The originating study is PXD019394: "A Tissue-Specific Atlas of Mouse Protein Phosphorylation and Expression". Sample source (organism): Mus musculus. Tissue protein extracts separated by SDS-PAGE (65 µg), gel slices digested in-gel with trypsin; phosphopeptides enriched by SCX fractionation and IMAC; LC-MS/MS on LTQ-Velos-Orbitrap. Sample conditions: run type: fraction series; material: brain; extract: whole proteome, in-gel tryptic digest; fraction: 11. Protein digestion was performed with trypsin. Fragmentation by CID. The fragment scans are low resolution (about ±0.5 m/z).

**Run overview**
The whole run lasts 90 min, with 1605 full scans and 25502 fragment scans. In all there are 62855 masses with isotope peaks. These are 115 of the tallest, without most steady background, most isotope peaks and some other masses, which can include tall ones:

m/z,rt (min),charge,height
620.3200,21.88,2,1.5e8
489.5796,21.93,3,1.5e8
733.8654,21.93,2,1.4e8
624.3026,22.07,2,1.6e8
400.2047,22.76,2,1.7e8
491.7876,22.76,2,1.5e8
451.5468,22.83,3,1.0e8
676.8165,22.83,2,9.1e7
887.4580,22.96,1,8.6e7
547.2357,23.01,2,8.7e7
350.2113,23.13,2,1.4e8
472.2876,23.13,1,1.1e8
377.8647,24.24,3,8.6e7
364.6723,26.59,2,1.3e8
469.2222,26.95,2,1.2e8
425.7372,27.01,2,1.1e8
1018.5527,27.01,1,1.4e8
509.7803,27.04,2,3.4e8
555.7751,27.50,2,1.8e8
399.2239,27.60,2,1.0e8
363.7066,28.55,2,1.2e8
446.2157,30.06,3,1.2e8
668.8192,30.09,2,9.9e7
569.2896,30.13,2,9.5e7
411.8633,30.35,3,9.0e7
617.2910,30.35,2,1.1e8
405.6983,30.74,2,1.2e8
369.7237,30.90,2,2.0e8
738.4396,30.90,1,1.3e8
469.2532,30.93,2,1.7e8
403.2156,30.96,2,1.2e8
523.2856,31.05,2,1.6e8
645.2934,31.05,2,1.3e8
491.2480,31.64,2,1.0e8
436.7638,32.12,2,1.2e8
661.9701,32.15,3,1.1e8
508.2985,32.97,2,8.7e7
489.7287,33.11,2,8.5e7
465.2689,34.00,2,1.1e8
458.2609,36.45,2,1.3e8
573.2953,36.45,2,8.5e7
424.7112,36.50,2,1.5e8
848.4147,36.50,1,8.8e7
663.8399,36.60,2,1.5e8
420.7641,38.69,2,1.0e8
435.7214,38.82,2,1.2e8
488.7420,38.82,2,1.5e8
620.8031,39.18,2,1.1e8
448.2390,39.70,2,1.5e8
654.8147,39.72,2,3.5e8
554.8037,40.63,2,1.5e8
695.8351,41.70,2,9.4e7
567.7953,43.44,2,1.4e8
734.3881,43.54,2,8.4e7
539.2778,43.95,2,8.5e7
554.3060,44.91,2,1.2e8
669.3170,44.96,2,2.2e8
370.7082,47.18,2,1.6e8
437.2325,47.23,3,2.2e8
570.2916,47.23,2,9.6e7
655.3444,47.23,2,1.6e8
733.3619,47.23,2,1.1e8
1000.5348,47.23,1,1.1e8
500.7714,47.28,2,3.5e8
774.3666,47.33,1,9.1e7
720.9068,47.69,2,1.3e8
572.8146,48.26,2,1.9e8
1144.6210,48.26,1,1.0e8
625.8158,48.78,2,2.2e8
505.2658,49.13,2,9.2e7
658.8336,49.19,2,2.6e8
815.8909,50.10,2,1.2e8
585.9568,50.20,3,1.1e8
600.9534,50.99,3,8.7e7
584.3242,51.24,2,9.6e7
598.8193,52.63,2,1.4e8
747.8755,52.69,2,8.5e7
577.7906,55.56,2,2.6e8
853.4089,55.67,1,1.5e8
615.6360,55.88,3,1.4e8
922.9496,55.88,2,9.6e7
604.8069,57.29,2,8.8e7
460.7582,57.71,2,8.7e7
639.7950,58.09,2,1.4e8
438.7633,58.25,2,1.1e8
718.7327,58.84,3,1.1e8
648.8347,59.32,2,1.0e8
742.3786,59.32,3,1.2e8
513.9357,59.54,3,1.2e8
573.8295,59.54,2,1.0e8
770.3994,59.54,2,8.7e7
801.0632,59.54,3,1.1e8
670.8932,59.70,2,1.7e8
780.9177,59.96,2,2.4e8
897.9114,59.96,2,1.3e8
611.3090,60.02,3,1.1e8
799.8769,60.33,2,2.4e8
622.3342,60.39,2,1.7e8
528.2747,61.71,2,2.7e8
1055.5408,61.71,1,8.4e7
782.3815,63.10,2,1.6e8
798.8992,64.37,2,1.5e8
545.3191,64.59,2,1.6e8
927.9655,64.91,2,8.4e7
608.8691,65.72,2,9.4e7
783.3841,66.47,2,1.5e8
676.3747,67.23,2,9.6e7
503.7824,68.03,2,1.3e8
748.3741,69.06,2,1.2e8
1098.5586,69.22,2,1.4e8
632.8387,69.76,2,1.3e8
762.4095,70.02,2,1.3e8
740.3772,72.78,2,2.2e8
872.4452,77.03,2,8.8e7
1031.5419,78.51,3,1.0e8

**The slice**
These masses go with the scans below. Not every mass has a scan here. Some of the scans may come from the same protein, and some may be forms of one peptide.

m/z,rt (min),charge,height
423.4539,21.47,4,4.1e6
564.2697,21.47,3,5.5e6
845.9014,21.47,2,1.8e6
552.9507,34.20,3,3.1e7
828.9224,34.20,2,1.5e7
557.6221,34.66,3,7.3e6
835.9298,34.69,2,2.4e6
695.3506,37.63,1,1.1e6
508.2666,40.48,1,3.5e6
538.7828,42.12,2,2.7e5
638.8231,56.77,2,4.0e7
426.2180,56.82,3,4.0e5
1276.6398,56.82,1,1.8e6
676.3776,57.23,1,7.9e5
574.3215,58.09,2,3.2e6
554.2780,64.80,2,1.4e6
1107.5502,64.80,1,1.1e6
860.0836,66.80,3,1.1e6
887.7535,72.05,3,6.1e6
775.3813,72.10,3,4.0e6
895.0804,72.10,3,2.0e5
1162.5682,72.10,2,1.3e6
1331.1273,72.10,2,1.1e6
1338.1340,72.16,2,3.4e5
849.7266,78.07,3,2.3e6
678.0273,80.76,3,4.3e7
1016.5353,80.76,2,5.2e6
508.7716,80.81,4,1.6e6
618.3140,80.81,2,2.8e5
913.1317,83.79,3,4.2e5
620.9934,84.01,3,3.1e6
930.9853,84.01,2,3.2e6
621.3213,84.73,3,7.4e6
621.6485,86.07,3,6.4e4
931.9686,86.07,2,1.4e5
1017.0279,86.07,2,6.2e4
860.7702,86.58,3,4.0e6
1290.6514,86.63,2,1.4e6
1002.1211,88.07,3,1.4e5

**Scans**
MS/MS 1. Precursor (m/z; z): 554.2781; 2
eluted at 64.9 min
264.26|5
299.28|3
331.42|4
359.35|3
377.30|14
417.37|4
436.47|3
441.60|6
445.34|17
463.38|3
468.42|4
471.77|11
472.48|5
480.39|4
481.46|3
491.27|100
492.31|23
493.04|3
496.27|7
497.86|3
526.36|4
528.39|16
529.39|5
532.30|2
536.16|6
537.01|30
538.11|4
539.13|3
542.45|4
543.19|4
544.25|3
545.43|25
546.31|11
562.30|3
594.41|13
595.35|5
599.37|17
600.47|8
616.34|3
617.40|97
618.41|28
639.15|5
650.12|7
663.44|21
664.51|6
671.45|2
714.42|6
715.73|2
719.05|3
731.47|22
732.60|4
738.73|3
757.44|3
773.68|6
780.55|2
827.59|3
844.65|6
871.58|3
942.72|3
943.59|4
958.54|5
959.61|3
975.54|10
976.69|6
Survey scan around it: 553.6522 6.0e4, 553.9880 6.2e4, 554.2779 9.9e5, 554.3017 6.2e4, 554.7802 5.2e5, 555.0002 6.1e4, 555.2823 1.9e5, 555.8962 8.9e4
Likeliest peptide: FSPLTANLMN - secure, 99%
From: ATP synthase peripheral stalk subunit OSCP, mitochondrial (Atp5po, Q9DB20)
What each peak is:
- 491.27: y4+
- 617.40: b6+
- 618.41: b6+ iso1
- 545.43: precursor-H2O++
- 492.31: y4+ iso1
- 731.47: b7+
- 663.44: y6+
- 445.34: b4+
- 599.37: b6-H2O+
- 528.39: b5-H2O+
- 377.30: y3+
- 975.54: b9+
- 600.47: b6-H2O+ iso1
- 844.65: b8+
- 976.69: b9+ iso1
- 664.51: y6+ iso1
- 714.42: b7-NH3+
- 958.54: b9-NH3+
- 529.39: b5-H2O+ iso1
- 264.26: y2+
- 732.60: b7+ iso1
- 417.37: a4+
- 943.59: y9-NH3+
- 562.30: y5+
- 959.61: b9-NH3+ iso1
- 359.35: y3-H2O+
- 827.59: b8-NH3+

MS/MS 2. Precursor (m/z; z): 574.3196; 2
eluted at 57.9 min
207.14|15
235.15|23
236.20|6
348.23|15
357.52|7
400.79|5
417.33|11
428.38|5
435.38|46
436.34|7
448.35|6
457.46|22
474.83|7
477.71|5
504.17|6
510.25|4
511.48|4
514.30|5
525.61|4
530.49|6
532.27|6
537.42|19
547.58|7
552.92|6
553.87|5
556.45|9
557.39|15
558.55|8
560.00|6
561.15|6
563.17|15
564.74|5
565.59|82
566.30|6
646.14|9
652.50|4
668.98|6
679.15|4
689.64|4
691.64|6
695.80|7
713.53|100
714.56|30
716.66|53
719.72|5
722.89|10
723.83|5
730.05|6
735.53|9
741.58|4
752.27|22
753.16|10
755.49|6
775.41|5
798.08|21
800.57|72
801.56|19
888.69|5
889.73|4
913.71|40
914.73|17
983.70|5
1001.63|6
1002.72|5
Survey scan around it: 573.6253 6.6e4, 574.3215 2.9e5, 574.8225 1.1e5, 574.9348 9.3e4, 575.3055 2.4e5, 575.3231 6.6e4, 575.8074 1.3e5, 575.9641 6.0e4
Likeliest peptide: SFLSPN(deam)QILK - uncertain, 50%; else SFLSPNQ(deam)ILK - uncertain, 45%
From: ATP synthase peripheral stalk subunit OSCP, mitochondrial (Atp5po, Q9DB20)
What each peak is for the leading candidate:
- 713.53: y6+
- 565.59: precursor-H2O++
- 800.57: y7+
- 435.38: b4+
- 913.71: y8+
- 714.56: y6+ iso1
- 235.15: b2+
- 457.46: y8++
- 801.56: y7+ iso1
- 914.73: y8+ iso1
- 348.23: b3+
- 207.14: a2+
- 417.33: b4-H2O+
- 436.34: b4+ iso1
- 1001.63: b9+
- 532.27: b5+
- 514.30: b5-H2O+
- 888.69: b8+
- 775.41: b7+
- 983.70: b9-H2O+

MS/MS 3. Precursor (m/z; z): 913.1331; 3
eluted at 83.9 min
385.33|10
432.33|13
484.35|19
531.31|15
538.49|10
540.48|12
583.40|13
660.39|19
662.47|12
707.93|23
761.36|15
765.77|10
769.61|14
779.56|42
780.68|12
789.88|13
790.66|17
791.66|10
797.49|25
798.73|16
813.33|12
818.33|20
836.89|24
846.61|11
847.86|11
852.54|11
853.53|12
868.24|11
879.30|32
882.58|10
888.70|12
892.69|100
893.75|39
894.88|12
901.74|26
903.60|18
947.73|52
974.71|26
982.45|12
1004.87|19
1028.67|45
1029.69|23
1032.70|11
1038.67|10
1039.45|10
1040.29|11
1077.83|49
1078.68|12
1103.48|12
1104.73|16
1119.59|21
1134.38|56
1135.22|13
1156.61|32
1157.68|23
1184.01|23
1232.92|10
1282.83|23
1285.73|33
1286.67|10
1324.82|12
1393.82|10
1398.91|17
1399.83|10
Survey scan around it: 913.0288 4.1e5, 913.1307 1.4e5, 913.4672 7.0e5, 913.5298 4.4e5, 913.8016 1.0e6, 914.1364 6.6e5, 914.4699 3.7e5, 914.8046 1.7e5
Likeliest peptide: RN(deam)DFQLIGIQDGYLSLLQDSGEVR - outside chance, 25%; else RNDFQLIGIQ(deam)DGYLSLLQDSGEVR - outside chance, 10%; else RNDFQ(deam)LIGIQDGYLSLLQDSGEVR - outside chance, 10%; else R(cit)NDFQLIGIQDGYLSLLQDSGEVR - outside chance, 10%
From: Eukaryotic translation initiation factor 5A-1 (Eif5a, P63242), if the peptide is right
What each peak is for the leading candidate:
- 974.71: b17++
- 818.33: b14++
- 903.60: y8+
- 761.36: b13++
- 982.45: y18++
- 1103.48: y10+
- 662.47: y6+ or b5+
- 852.54: b15-H2O++
- 1038.67: y19++ or b18++
- 1232.92: b22++

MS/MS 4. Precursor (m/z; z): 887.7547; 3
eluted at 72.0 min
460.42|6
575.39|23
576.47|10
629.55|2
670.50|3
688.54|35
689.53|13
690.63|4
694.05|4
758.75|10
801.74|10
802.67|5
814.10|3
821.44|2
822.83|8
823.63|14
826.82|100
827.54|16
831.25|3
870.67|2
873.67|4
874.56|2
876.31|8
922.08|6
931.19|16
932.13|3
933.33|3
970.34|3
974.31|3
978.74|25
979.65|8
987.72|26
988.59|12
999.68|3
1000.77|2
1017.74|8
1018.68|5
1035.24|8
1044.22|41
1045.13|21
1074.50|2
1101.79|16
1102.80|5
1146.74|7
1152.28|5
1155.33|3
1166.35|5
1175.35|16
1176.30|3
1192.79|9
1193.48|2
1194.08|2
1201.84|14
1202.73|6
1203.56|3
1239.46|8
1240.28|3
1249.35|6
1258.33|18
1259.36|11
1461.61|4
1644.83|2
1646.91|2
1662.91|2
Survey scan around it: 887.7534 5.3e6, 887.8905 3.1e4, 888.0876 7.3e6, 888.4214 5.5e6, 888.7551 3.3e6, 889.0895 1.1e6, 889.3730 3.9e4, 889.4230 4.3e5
Likeliest peptide: KAIPAGC(cam)GDEEEEEEESILDTVLK - secure, 99%
From: Complexin-2 (Cplx2, P84086)
What each peak is:
- 1044.22: b19++
- 688.54: y6+
- 987.72: b18++
- 978.74: b18-H2O++
- 575.39: y5+
- 1258.33: b23++ or y23-H2O++
- 1101.79: b20++
- 1175.35: y21++
- 931.19: b17++
- 1201.84: b22++
- 689.53: y6+ iso1
- 801.74: y7+
- 576.47: y5+ iso1
- 758.75: b14++ or y13-H2O++
- 1192.79: b22-H2O++
- 1017.74: y9+
- 1146.74: y10+
- 460.42: y4+
- 802.67: y7+ iso1
- 1018.68: y9+ iso1
- 1152.28: b21++
- 1662.91: y14+
- 1644.83: b15+

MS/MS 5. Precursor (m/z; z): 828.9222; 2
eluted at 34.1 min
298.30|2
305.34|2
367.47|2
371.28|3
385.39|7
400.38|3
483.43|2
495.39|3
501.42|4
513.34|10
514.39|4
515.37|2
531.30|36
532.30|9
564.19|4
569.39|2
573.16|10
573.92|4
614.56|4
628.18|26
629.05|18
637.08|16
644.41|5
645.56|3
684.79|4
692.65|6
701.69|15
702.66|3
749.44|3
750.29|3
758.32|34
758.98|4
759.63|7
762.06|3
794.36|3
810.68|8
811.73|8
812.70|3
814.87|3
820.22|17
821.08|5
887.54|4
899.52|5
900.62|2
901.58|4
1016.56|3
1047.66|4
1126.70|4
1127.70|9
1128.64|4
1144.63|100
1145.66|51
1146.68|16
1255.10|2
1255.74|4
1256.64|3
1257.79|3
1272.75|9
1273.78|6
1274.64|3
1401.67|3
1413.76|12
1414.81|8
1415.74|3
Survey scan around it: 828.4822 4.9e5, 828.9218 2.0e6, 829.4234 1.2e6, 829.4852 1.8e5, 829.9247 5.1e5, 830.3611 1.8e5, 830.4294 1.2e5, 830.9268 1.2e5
Likeliest peptide: AALEQPC(cam)EGSLTRPK - secure, 99%
From: Complexin-2 (Cplx2, P84086)
What each peak is:
- 1144.63: y10+
- 1145.66: y10+ iso1
- 758.32: y13++ or y7+
- 628.18: y11-H2O++
- 820.22: precursor-H2O++
- 637.08: y11++
- 701.69: y12++ or y6+
- 1413.76: b13+
- 573.16: y10++
- 513.34: b5+
- 1272.75: y11+
- 1127.70: y10-NH3+
- 1414.81: b13+ iso1
- 385.39: b4+
- 1273.78: y11+ iso1
- 899.52: b8+
- 501.42: y4+
- 1126.70: y10-H2O+
- 1047.66: y9+
- 1255.74: y11-NH3+
- 514.39: b5+ iso1
- 887.54: y8+
- 614.56: y5+
- 400.38: y3+
- 1256.64: y11-NH3+ iso1
- 495.39: b5-H2O+
- 1401.67: y12+
- 900.62: b8+ iso1
- 483.43: y4-H2O+

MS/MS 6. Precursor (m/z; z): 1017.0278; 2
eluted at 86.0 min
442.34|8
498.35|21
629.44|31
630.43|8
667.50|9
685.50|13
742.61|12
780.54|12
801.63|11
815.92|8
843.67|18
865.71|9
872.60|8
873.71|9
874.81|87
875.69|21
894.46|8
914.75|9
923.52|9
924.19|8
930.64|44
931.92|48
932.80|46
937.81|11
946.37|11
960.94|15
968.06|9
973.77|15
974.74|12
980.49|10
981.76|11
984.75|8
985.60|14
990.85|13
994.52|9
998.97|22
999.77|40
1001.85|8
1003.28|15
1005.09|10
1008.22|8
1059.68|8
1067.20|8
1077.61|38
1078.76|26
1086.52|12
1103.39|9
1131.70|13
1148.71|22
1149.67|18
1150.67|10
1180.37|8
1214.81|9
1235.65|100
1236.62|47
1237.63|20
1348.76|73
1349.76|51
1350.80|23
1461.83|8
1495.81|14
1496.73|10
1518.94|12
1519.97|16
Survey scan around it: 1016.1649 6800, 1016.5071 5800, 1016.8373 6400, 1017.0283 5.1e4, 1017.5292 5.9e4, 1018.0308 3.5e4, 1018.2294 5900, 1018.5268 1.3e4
Likeliest peptide: LGN(deam)TQGIISAFSTIMSVHR - favoured, 65%; else LGNTQ(deam)GIISAFSTIMSVHR - outside chance, 25%
From: ATP synthase peripheral stalk subunit OSCP, mitochondrial (Atp5po, Q9DB20)
What each peak is for the leading candidate:
- 1235.65: y11+
- 874.81: y16++
- 1348.76: y12+
- 1349.76: y12+ iso1
- 931.92: y17++
- 1236.62: y11+ iso1
- 930.64: y8+
- 1077.61: y9+
- 629.44: y5+
- 1078.76: y9+ iso1
- 1148.71: y10+
- 498.35: y4+ or b5-NH3+
- 843.67: y7+
- 1149.67: y10+ iso1
- 685.50: b7+
- 742.61: y6+
- 780.54: b8-H2O+
- 1518.94: y14+
- 667.50: b7-H2O+
- 630.43: y5+ iso1
- 1008.22: precursor-H2O++
- 1461.83: y13+

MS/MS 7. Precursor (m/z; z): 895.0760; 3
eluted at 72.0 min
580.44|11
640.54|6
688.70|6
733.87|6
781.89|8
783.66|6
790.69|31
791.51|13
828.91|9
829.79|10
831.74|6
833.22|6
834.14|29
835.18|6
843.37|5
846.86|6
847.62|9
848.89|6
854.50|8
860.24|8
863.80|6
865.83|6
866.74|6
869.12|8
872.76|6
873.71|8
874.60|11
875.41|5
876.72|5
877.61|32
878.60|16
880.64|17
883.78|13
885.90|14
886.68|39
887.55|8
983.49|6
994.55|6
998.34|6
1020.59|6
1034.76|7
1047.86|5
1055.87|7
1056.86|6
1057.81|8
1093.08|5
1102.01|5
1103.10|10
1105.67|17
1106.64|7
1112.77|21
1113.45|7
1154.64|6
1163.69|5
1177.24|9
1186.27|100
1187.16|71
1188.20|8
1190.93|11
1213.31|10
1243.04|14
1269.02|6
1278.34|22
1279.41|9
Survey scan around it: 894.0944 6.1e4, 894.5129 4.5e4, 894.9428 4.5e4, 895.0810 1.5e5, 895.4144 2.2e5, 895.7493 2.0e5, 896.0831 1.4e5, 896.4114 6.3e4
Likeliest peptide: KAIPAGC(cam)GDEEEEEEESILDTVLK plus a sodium ion in place of a proton (+21.982 Da), site not determined - outside chance, 35%
From: Complexin-2 (Cplx2, P84086), if the peptide is right
What each peak is:
- 1186.27: y21++
- 834.14: b15++
- 1278.34: y23++
- 1112.77: b20++
- 1243.04: y22++
- 1177.24: y21-H2O++
- 1102.01: y19++

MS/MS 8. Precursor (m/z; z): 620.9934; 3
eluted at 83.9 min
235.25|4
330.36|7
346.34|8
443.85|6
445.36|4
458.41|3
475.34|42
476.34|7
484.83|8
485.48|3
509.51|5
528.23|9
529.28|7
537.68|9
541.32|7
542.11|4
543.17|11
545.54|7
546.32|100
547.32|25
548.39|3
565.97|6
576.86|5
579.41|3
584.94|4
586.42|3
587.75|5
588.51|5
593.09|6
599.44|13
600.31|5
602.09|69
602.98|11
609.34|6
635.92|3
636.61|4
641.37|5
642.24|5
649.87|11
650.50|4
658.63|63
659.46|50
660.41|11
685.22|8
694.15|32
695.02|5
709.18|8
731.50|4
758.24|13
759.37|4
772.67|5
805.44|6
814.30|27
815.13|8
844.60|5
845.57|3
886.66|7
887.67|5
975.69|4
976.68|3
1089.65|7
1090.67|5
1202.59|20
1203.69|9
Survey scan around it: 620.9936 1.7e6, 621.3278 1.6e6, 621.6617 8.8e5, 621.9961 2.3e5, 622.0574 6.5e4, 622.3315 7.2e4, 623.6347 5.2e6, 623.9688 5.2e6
Relative to scan 1, the neutral mass is about 753.42 Da heavier. The peaks in common include scan 1's b4+, b7+, b8+ and b9+.
Likeliest peptide: FSPLTANLMNLLAENGR - secure, 99%
From: ATP synthase peripheral stalk subunit OSCP, mitochondrial (Atp5po, Q9DB20)
What each peak is:
- 546.32: y5+
- 602.09: b11++
- 658.63: y12++ or b12++
- 659.46: y6+
- 475.34: y4+
- 694.15: b13++
- 814.30: y15++
- 547.32: y5+ iso1
- 1202.59: b11+
- 599.44: b6-H2O+
- 660.41: y6+ iso1
- 528.23: b5-H2O+ or y5-H2O+
- 1203.69: b11+ iso1
- 709.18: y13++
- 685.22: b13-H2O++
- 346.34: y3+
- 1089.65: b10+
- 476.34: y4+ iso1
- 330.36: y6++
- 545.54: b10++
- 886.66: y8+
- 443.85: y8++
- 565.97: y10++
- 844.60: b8+
- 772.67: y7+
- 1090.67: b10+ iso1
- 600.31: b6-H2O+ iso1
- 887.67: y8+ iso1
- 509.51: y9++
- 975.69: b9+
- 445.36: b4+
- 235.25: b2+
- 731.50: b7+
- 845.57: b8+ iso1
- 976.68: b9+ iso1

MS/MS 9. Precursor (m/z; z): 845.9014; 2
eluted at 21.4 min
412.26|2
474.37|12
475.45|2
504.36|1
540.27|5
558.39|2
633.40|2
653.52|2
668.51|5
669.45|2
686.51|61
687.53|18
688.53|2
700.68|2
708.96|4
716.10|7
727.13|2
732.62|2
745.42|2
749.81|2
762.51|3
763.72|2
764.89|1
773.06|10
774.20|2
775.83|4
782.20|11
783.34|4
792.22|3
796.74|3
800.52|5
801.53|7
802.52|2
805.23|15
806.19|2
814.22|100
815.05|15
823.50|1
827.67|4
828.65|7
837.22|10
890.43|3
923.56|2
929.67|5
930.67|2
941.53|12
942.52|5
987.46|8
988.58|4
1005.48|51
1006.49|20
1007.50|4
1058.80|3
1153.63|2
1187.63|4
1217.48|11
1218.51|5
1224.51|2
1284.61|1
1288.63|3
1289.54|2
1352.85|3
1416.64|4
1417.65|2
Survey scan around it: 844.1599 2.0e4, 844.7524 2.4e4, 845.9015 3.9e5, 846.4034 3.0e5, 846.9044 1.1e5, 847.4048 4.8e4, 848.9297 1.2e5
Likeliest peptide: M(ox)LGGEEEKDPDAQKK - secure, 99%
From: Complexin-2 (Cplx2, P84086)
What each peak is:
- 686.51: y6+
- 1005.48: b9+
- 1006.49: b9+ iso1
- 474.37: y4+
- 1217.48: b11+
- 837.22: precursor-H2O++
- 987.46: b9-H2O+
- 716.10: y13++
- 801.53: y7+
- 1218.51: b11+ iso1
- 668.51: y6-H2O+
- 929.67: y8+
- 1416.64: b13+
- 1187.63: y10+
- 762.51: b7+
- 890.43: b8+
- 1288.63: b12+
- 802.52: y7+ iso1
- 1417.65: b13+ iso1
- 930.67: y8+ iso1
- 1289.54: b12+ iso1
- 633.40: b6+
- 475.45: y4+ iso1

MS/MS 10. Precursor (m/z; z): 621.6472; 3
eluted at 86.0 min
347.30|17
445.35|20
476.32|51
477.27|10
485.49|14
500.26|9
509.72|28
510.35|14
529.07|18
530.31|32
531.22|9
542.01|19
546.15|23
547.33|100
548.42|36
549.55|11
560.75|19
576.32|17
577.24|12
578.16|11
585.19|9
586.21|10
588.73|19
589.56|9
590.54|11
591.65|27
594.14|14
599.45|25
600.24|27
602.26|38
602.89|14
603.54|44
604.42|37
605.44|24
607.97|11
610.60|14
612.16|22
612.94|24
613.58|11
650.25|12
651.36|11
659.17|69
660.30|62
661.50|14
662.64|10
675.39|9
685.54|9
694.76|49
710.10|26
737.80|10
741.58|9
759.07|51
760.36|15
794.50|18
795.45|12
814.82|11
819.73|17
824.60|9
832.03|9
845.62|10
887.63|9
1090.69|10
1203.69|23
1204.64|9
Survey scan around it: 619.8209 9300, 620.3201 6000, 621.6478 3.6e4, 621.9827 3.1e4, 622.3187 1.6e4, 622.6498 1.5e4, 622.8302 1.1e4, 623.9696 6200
Likeliest peptide: FSPLTAN(deam)LMNLLAEN(deam)GR - probable, 90%
From: ATP synthase peripheral stalk subunit OSCP, mitochondrial (Atp5po, Q9DB20)
What each peak is:
- 547.33: y5+
- 659.17: b12++
- 759.07: b14++
- 476.32: y4+
- 694.76: b13++
- 602.26: b11++
- 548.42: y5+ iso1
- 530.31: y5-NH3+
- 710.10: y13++
- 1203.69: b11+
- 445.35: b4+
- 347.30: y3+
- 477.27: y4+ iso1
- 1090.69: b10+
- 531.22: y5-NH3+ iso1
- 685.54: b13-H2O++
- 1204.64: b11+ iso1
- 887.63: y8+

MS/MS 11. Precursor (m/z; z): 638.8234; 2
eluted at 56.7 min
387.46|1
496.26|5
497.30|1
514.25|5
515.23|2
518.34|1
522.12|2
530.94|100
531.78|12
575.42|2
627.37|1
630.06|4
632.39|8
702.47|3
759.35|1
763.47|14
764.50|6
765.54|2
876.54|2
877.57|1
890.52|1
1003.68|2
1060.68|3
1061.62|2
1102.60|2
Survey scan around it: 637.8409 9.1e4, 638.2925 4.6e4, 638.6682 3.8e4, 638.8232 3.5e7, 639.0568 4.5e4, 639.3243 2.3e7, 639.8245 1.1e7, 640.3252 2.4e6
Likeliest peptide: TDPSIMGGMIVR - secure, 99%
From: ATP synthase peripheral stalk subunit OSCP, mitochondrial (Atp5po, Q9DB20)
What each peak is:
- 530.94: y10++
- 763.47: y7+
- 632.39: y6+
- 764.50: y7+ iso1
- 496.26: b5-H2O+
- 514.25: b5+
- 630.06: precursor-H2O++
- 1060.68: y10+
- 702.47: b7+
- 575.42: y5+
- 876.54: y8+
- 1061.62: y10+ iso1
- 515.23: b5+ iso1
- 1102.60: b11+
- 627.37: b6-H2O+
- 518.34: y4+
- 877.57: y8+ iso1
- 497.30: b5-H2O+ iso1
- 759.35: b8+

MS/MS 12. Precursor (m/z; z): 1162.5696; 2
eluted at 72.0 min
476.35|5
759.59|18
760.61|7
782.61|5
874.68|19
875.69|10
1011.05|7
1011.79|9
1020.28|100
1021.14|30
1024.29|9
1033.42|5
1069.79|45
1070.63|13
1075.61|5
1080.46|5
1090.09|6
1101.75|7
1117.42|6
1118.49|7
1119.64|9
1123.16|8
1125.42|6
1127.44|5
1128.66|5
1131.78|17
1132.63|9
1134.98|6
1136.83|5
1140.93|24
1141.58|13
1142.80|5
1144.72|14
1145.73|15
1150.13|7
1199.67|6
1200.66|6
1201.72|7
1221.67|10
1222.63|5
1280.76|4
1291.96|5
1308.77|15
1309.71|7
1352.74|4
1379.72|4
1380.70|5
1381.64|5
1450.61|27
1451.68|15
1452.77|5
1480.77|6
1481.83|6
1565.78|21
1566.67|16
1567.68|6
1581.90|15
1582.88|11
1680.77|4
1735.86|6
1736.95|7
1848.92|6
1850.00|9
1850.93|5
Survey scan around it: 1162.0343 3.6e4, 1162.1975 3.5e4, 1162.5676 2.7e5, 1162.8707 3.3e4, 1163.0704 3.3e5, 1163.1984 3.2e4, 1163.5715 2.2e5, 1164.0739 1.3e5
Likeliest peptide: GEVPC(cam)TVTTASPLDDAVLSELK and a sodium ion in place of a proton (+21.982 Da), position not fixed by the fragments - probable, 90%
From: ATP synthase peripheral stalk subunit OSCP, mitochondrial (Atp5po, Q9DB20)
What each peak is:
- 1020.28: y19++
- 1069.79: y20++
- 1450.61: b14+
- 1565.78: b15+
- 874.68: y8+
- 759.59: y7+
- 1566.67: b15+ iso1
- 1451.68: b14+ iso1
- 1308.77: y12+
- 1581.90: y15+
- 1582.88: y15+ iso1
- 1221.67: y11+
- 875.69: y8+ iso1
- 1850.00: b18+ iso1
- 1736.95: b17+ iso1
- 1011.05: y19-H2O++
- 1309.71: y12+ iso1
- 760.61: y7+ iso1
- 1848.92: b18+
- 1735.86: b17+
- 1480.77: y14+
- 1200.66: b12+
- 1481.83: y14+ iso1
- 476.35: y4+
- 1222.63: y11+ iso1
- 1075.61: a11+
- 1379.72: y13+

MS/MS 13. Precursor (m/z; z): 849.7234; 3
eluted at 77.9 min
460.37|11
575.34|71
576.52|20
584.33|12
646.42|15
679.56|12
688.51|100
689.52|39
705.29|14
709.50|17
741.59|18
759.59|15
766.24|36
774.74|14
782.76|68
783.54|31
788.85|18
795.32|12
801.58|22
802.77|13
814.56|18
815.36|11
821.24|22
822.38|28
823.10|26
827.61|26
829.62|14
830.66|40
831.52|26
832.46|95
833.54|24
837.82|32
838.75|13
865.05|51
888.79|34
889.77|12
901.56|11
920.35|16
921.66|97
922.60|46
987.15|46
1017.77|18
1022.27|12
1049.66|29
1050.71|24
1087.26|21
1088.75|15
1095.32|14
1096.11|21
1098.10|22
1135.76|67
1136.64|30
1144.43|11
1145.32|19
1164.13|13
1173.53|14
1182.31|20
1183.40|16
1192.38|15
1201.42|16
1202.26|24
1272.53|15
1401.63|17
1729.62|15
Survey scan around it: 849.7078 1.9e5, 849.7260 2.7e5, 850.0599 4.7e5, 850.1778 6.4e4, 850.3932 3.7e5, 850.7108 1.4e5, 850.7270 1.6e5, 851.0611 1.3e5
Relative to scan 4, the neutral mass is about 114.09 Da lighter. The peaks in common include that scan's y4+, y5+, y6+, y7+ and y9+. Moved by the same mass, divided by the ion's charge: scan 4's b19++ to 987.15 (b18++ here), b21++ to 1095.32 (b20++ here), b22++ to 1144.43 (b21++ here).
Likeliest peptide: AIPAGC(pam)GDEEEEEEESILDTVLK - uncertain, 55%
From: Complexin-2 (Cplx2, P84086), if the peptide is right
What each peak is:
- 688.51: y6+
- 921.66: b17-H2O++
- 575.34: y5+
- 1135.76: b21-H2O++
- 865.05: b16-H2O++
- 987.15: b18++
- 830.66: b15++
- 689.52: y6+ iso1
- 766.24: b14++
- 888.79: y8+
- 823.10: y14-H2O++
- 801.58: y7+
- 1098.10: y19++
- 576.52: y5+ iso1
- 1182.31: y21++
- 1017.77: y9+
- 1401.63: b13+
- 1201.42: b22++
- 1272.53: b12+
- 1192.38: b22-H2O++
- 1095.32: b20++
- 802.77: y7+ iso1
- 889.77: y8+ iso1
- 584.33: b6+
- 460.37: y4+
- 1144.43: b21++

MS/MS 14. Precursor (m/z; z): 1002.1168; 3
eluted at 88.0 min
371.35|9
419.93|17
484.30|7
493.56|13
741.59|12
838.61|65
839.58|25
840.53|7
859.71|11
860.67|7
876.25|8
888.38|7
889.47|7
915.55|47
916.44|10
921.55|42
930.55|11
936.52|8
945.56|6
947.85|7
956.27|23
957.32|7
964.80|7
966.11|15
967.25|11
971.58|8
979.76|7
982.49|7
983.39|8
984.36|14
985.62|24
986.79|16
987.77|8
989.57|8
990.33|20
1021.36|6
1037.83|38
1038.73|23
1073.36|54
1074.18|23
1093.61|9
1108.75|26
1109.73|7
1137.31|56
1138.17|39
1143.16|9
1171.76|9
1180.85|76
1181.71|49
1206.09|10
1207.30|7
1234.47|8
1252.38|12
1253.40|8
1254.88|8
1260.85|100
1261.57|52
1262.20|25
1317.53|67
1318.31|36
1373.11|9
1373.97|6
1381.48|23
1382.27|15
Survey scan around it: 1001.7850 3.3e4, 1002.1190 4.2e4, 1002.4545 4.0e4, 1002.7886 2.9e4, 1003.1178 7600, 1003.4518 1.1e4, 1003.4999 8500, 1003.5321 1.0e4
Likeliest peptide: IEQLC(cam)SGAAYC(cam)Q(deam)FMDMLFPGC(cam)VHLR - probable, 90%
From: Microtubule-associated protein RP/EB family member 3 (Mapre3, Q6PER3)
What each peak is:
- 1260.85: y21++
- 1180.85: y20++
- 1317.53: y22++
- 838.61: y7+
- 1137.31: y19++
- 1073.36: y17++
- 921.55: y23+++
- 1037.83: y16++
- 839.58: y7+ iso1
- 985.62: y8+
- 956.27: y15++
- 1381.48: y23++
- 419.93: y7++
- 986.79: y8+ iso1
- 493.56: y8++
- 741.59: y6+
- 930.55: b9+
- 1093.61: b10+
- 371.35: y6++ or b3+
- 876.25: y14++
- 484.30: b4+
- 888.38: b15++

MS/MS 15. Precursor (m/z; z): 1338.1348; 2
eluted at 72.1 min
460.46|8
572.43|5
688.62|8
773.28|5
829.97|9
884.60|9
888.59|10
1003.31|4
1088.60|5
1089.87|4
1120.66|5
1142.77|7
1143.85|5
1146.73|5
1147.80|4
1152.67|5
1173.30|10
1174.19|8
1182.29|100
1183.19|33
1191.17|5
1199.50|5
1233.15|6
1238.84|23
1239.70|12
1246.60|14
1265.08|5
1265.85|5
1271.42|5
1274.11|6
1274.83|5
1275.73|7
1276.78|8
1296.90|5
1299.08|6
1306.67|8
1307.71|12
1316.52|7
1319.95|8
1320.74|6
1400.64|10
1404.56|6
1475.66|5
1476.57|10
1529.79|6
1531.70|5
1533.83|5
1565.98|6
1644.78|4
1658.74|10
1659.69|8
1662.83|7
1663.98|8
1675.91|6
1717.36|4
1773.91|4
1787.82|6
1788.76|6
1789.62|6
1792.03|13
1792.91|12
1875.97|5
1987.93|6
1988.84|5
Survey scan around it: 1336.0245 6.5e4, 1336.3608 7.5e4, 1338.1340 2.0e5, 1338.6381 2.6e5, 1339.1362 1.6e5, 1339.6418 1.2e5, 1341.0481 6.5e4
Likeliest peptide: no reliable match

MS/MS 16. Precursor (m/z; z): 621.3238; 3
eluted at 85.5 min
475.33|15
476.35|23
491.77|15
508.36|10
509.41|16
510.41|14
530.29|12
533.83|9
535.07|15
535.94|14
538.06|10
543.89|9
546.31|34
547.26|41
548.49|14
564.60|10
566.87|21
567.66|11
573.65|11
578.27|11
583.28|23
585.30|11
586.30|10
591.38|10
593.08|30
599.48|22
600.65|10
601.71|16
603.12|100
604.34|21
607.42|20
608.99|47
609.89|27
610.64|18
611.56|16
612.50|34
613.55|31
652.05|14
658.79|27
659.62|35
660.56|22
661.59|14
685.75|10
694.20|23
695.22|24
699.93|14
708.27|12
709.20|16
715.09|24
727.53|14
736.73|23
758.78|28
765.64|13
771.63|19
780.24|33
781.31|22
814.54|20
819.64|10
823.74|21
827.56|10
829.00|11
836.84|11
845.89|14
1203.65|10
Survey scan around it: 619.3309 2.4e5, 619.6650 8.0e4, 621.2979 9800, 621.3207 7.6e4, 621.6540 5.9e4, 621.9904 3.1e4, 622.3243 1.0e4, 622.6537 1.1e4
Likeliest peptide: FSPLTANLMNLLAEN(deam)GR - uncertain, 45%
From: ATP synthase peripheral stalk subunit OSCP, mitochondrial (Atp5po, Q9DB20), if the peptide is right
What each peak is:
- 547.26: y5+
- 546.31: b5+
- 758.78: b14++
- 658.79: y12++ or b12++
- 476.35: y4+
- 694.20: b13++
- 599.48: b6-H2O+
- 814.54: y15++
- 530.29: y5-NH3+
- 600.65: b6-H2O+ iso1

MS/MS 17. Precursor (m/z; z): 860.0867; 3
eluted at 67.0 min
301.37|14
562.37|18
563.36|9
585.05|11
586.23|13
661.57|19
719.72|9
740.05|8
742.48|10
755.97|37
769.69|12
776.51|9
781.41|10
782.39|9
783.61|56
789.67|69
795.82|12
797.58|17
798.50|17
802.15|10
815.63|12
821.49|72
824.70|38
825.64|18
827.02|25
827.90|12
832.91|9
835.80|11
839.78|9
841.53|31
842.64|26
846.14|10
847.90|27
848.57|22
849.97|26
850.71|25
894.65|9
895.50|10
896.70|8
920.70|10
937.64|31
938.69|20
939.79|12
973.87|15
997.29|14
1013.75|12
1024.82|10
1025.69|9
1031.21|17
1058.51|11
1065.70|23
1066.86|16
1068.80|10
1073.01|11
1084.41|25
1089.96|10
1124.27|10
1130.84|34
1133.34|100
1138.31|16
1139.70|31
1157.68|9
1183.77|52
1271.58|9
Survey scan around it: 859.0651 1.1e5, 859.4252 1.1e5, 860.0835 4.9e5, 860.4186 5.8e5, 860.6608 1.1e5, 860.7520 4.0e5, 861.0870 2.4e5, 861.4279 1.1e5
Likeliest peptide: DPDSFHEETVEPKPELKEPEPK with an M+1 precursor - outside chance, 30%; else VEATEPEPSGSIGNPAASTSPSLSHR - outside chance, 15%; else RSNYFRLPPC(cam)ENMNLQRPDGL with an M+1 precursor - outside chance, 10%
What each peak is for the leading candidate:
- 821.49: y21+++
- 562.37: b5+
- 1058.51: b9+
- 563.36: b5+ iso1

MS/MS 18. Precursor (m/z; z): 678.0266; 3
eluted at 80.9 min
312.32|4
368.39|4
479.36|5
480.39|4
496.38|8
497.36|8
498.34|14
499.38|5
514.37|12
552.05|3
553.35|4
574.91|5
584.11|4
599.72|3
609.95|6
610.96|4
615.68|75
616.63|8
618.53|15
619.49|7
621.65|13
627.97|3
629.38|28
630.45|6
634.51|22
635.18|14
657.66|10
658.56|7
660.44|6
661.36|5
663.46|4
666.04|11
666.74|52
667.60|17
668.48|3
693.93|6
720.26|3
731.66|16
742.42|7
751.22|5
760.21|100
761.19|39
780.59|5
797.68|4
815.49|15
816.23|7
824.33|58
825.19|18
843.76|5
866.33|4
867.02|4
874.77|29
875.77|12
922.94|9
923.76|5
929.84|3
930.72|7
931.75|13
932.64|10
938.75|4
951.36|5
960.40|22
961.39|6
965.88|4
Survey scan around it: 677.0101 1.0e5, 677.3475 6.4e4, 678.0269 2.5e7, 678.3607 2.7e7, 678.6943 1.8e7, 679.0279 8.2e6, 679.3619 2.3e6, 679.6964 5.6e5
Likeliest peptide: LGNTQGIISAFSTIMSVHR - secure, 99%
From: ATP synthase peripheral stalk subunit OSCP, mitochondrial (Atp5po, Q9DB20)
What each peak is:
- 760.21: y14++
- 824.33: y15++
- 874.77: y16++
- 629.38: y5+
- 960.40: y18++
- 731.66: y13++
- 618.53: y11++
- 498.34: y4+
- 931.75: y17++
- 621.65: y17+++
- 514.37: b5+
- 666.04: y12-H2O++
- 496.38: b5-H2O+
- 742.42: y6+
- 630.45: y5+ iso1
- 574.91: y10++
- 499.38: y4+ iso1
- 553.35: b6-H2O+
- 312.32: y2+

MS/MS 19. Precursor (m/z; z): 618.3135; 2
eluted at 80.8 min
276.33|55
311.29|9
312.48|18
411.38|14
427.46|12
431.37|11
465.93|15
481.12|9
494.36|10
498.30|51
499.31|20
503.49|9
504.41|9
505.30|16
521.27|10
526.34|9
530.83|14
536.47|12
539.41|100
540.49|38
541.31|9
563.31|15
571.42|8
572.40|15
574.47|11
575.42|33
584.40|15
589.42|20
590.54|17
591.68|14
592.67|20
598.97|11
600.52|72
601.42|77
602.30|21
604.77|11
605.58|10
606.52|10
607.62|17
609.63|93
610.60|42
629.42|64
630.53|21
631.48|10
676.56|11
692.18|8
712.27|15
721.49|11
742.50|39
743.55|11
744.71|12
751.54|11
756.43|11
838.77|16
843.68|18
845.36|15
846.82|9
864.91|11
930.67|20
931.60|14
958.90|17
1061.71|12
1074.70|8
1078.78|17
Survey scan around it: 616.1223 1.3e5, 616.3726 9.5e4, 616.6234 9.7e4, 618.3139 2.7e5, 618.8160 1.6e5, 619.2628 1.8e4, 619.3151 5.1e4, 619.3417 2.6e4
Compared with scan 18, the neutral mass is about 796.45 Da lighter. The peaks in common include scan 18's y2+, y4+, y5+ and y6+.
Likeliest peptide: SAFSTIMSVHR - secure, 99%
From: ATP synthase peripheral stalk subunit OSCP, mitochondrial (Atp5po, Q9DB20)
What each peak is:
- 539.41: y9++
- 609.63: precursor-H2O++
- 629.42: y5+
- 498.30: y4+
- 742.50: y6+
- 630.53: y5+ iso1
- 930.67: y8+
- 589.42: b6-H2O+
- 499.31: y4+ iso1
- 312.48: y2+
- 843.68: y7+
- 607.62: b6+
- 465.93: y8++
- 411.38: y3+
- 931.60: y8+ iso1
- 1061.71: b10+
- 743.55: y6+ iso1
- 494.36: b5+

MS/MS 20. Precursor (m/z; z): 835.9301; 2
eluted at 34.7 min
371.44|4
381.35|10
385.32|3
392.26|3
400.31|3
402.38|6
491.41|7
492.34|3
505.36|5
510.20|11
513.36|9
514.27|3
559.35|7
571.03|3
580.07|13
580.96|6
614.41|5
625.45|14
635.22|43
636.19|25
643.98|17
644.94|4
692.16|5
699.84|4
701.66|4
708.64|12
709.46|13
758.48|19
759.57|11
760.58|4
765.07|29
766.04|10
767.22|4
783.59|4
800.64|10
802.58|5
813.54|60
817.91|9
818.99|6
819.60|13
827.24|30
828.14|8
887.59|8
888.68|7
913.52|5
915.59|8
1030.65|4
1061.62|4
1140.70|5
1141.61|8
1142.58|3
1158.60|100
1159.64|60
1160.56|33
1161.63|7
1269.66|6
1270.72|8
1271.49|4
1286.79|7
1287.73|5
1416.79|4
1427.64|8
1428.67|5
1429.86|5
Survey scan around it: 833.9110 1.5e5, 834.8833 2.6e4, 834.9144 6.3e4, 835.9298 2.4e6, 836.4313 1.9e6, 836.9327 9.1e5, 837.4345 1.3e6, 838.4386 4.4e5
Against scan 5, the neutral mass is about 14.02 Da heavier. Recurring here: scan 5's b4+, b5+, y3+, y5+ and y8+. Moved by the same mass, divided by the ion's charge: that scan's b8+ to 913.52, b13+ to 1427.64, y9+ to 1061.62, y10+ to 1158.60, y10++ to 580.07.
Likeliest peptide: AALEQPC(pam)EGSLTRPK - probable, 90%
From: Complexin-2 (Cplx2, P84086)
What each peak is:
- 1158.60: y10+
- 1159.64: y10+ iso1
- 635.22: y11-H2O++
- 827.24: precursor-H2O++
- 765.07: y13++
- 758.48: y7+
- 643.98: y11++
- 580.07: y10++
- 708.64: y12++
- 759.57: y7+ iso1
- 800.64: y14++
- 513.36: b5+
- 887.59: y8+
- 1141.61: y10-NH3+
- 1427.64: b13+
- 1286.79: y11+
- 1269.66: y11-NH3+
- 913.52: b8+
- 614.41: y5+
- 1140.70: y10-H2O+
- 1428.67: b13+ iso1
- 1287.73: y11+ iso1
- 701.66: y6+
- 1061.62: y9+
- 385.32: b4+
- 514.27: b5+ iso1
- 400.31: y3+

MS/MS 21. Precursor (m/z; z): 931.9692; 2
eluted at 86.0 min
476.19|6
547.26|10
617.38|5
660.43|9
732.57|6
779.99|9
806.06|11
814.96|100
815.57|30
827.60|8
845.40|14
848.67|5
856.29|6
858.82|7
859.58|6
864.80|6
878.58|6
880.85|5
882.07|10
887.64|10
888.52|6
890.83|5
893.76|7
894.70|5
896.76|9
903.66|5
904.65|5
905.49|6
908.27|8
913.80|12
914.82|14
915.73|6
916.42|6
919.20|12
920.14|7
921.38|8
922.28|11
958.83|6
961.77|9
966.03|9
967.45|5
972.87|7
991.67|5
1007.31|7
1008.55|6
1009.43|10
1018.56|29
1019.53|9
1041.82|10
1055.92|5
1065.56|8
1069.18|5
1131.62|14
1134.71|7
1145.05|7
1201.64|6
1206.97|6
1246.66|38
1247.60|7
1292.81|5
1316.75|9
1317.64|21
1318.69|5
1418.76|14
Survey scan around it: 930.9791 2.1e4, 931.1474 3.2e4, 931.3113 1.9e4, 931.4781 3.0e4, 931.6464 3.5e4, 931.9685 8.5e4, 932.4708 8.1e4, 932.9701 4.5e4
Same neutral mass as scan 10, at another charge and at about the same time. The peaks in common include that scan's y4+, y5+ and y8+.
Likeliest peptide: FSPLTAN(deam)LMNLLAEN(deam)GR - secure, 99%
From: ATP synthase peripheral stalk subunit OSCP, mitochondrial (Atp5po, Q9DB20)
What each peak is:
- 814.96: y15++
- 1246.66: y11+
- 1018.56: y9+
- 1317.64: y12+
- 1131.62: y10+
- 845.40: b8+
- 1418.76: y13+
- 806.06: y15-H2O++
- 887.64: y8+
- 547.26: y5+
- 1019.53: y9+ iso1
- 660.43: y6+
- 1316.75: b12+
- 827.60: b8-H2O+
- 1247.60: y11+ iso1
- 476.19: y4+
- 888.52: y8+ iso1
- 1318.69: y12+ iso1
- 617.38: b6+

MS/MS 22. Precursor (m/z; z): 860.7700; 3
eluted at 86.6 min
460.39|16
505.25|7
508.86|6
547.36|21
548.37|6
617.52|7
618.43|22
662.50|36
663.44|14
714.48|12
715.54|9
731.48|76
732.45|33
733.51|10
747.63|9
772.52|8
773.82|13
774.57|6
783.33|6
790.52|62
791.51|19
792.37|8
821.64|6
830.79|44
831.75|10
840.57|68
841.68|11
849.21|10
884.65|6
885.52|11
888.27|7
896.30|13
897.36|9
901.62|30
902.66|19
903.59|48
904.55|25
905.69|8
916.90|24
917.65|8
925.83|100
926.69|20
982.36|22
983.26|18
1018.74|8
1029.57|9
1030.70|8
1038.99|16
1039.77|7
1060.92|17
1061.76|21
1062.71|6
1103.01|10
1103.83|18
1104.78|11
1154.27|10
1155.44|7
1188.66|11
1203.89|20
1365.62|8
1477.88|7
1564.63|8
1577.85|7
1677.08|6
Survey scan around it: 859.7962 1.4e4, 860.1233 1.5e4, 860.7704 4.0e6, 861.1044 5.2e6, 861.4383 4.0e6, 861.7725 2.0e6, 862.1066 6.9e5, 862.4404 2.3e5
Likeliest peptide: NDFQLIGIQDGYLSLLQDSGEVR - secure, 99%
From: Eukaryotic translation initiation factor 5A-1 (Eif5a, P63242)
What each peak is:
- 925.83: y17++
- 731.48: b6+
- 840.57: y15++
- 790.52: y7+
- 903.59: y8+
- 830.79: b15-H2O++
- 662.50: y6+
- 732.45: b6+ iso1
- 901.62: b8+
- 904.55: y8+ iso1
- 618.43: b5+
- 982.36: y18++
- 547.36: y5+
- 1203.89: b22++
- 791.51: y7+ iso1
- 902.66: b8+ iso1
- 1103.83: y10+
- 1038.99: y19++
- 460.39: y4+
- 663.44: y6+ iso1
- 896.30: b16++
- 714.48: b6-NH3+
- 1104.78: y10+ iso1
- 885.52: y8-H2O+
- 1103.01: y20++
- 1154.27: b21++
- 1029.57: b9+
- 772.52: y7-H2O+
- 888.27: y16-H2O++
- 1477.88: b13+
- 505.25: b4+
- 548.37: y5+ iso1
- 508.86: y9++
- 884.65: b8-NH3+

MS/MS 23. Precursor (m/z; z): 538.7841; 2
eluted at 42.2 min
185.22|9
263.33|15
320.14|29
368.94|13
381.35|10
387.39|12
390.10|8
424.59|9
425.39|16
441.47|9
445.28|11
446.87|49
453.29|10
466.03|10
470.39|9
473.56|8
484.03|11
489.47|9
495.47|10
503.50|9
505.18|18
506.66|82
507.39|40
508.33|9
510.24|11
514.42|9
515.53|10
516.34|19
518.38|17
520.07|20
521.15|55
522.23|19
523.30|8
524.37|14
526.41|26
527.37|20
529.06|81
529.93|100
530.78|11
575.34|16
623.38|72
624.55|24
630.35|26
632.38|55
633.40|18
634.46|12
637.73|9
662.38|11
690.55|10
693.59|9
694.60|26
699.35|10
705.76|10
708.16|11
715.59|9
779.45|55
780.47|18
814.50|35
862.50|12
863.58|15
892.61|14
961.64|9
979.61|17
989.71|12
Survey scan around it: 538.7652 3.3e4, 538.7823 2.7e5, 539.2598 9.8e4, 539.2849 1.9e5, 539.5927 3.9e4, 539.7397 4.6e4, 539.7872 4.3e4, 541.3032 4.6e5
Compared with scan 11, the neutral mass is about 200.08 Da lighter. The peaks in common include that scan's y4+, y5+ and y6+.
Likeliest peptide: PSIM(ox)GGMIVR - secure, 99%
From: ATP synthase peripheral stalk subunit OSCP, mitochondrial (Atp5po, Q9DB20)
What each peak is:
- 529.93: precursor-H2O++
- 632.38: y6+
- 779.45: y7+
- 446.87: y8++
- 633.40: y6+ iso1
- 780.47: y7+ iso1
- 518.38: y4+
- 979.61: y9+
- 575.34: y5+
- 892.61: y8+
- 387.39: y3+
- 445.28: b4+
- 185.22: b2+

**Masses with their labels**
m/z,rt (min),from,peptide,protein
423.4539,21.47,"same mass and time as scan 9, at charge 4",M(ox)LGGEEEKDPDAQKK,Cplx2
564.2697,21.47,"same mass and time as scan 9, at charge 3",M(ox)LGGEEEKDPDAQKK,Cplx2
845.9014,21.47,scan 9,M(ox)LGGEEEKDPDAQKK,Cplx2
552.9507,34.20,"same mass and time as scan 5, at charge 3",AALEQPC(cam)EGSLTRPK,Cplx2
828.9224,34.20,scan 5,AALEQPC(cam)EGSLTRPK,Cplx2
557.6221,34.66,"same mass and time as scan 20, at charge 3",AALEQPC(pam)EGSLTRPK,Cplx2
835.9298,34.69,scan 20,AALEQPC(pam)EGSLTRPK,Cplx2
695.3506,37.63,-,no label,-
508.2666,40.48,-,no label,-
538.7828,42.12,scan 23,PSIM(ox)GGMIVR,Atp5po
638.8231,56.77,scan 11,TDPSIMGGMIVR,Atp5po
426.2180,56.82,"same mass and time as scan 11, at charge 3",TDPSIMGGMIVR,Atp5po
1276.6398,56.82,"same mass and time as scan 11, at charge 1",TDPSIMGGMIVR,Atp5po
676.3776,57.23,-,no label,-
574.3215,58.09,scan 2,SFLSPN(deam)QILK (site uncertain),Atp5po
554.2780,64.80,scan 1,FSPLTANLMN,Atp5po
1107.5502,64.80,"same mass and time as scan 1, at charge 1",FSPLTANLMN,Atp5po
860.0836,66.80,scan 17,DPDSFHEETVEPKPELKEPEPK with an M+1 precursor (only a guess),-
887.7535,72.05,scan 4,KAIPAGC(cam)GDEEEEEEESILDTVLK,Cplx2
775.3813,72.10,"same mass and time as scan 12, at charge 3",GEVPC(cam)TVTTASPLDDAVLSELK with a sodium ion in place of a proton (+21.982 Da); the site is not settled,Atp5po
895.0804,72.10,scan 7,KAIPAGC(cam)GDEEEEEEESILDTVLK with a sodium ion in place of a proton (+21.982 Da) (unlocalised) (only a guess),"Cplx2, if the peptide is right"
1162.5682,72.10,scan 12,GEVPC(cam)TVTTASPLDDAVLSELK with a sodium ion in place of a proton (+21.982 Da); the site is not settled,Atp5po
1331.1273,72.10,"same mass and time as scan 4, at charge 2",KAIPAGC(cam)GDEEEEEEESILDTVLK,Cplx2
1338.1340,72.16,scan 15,no label,-
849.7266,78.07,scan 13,AIPAGC(pam)GDEEEEEEESILDTVLK (uncertain),"Cplx2, if the peptide is right"
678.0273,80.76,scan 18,LGNTQGIISAFSTIMSVHR,Atp5po
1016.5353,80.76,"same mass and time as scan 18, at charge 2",LGNTQGIISAFSTIMSVHR,Atp5po
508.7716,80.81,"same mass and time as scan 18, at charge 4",LGNTQGIISAFSTIMSVHR,Atp5po
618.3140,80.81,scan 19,SAFSTIMSVHR,Atp5po
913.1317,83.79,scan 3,RN(deam)DFQLIGIQDGYLSLLQDSGEVR (only a guess),"Eif5a, if the peptide is right"
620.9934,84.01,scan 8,FSPLTANLMNLLAENGR,Atp5po
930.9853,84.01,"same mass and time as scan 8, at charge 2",FSPLTANLMNLLAENGR,Atp5po
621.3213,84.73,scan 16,FSPLTANLMNLLAEN(deam)GR (only a guess),"Atp5po, if the peptide is right"
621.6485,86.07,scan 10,FSPLTAN(deam)LMNLLAEN(deam)GR,Atp5po
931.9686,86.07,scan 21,FSPLTAN(deam)LMNLLAEN(deam)GR,Atp5po
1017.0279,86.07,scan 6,LGN(deam)TQGIISAFSTIMSVHR (site uncertain),Atp5po
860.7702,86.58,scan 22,NDFQLIGIQDGYLSLLQDSGEVR,Eif5a
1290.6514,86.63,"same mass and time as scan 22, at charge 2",NDFQLIGIQDGYLSLLQDSGEVR,Eif5a
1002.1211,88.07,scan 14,IEQLC(cam)SGAAYC(cam)Q(deam)FMDMLFPGC(cam)VHLR,Mapre3

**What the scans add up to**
- Scans 1, 2, 6, 8, 10, 11, 12, 18, 19, 21 and 23: 8 peptides of ATP synthase peripheral stalk subunit OSCP, mitochondrial (Atp5po, Q9DB20). These scans cover residues 101-158, 163-172 and 177-188 of its 213 residues. Scan 16 may belong here too.
- Scans 4, 5, 9 and 20: 3 peptides of Complexin-2 (Cplx2, P84086). These scans cover residues 19-33 and 84-122 of its 134 residues. Scans 7 and 13 may belong here too.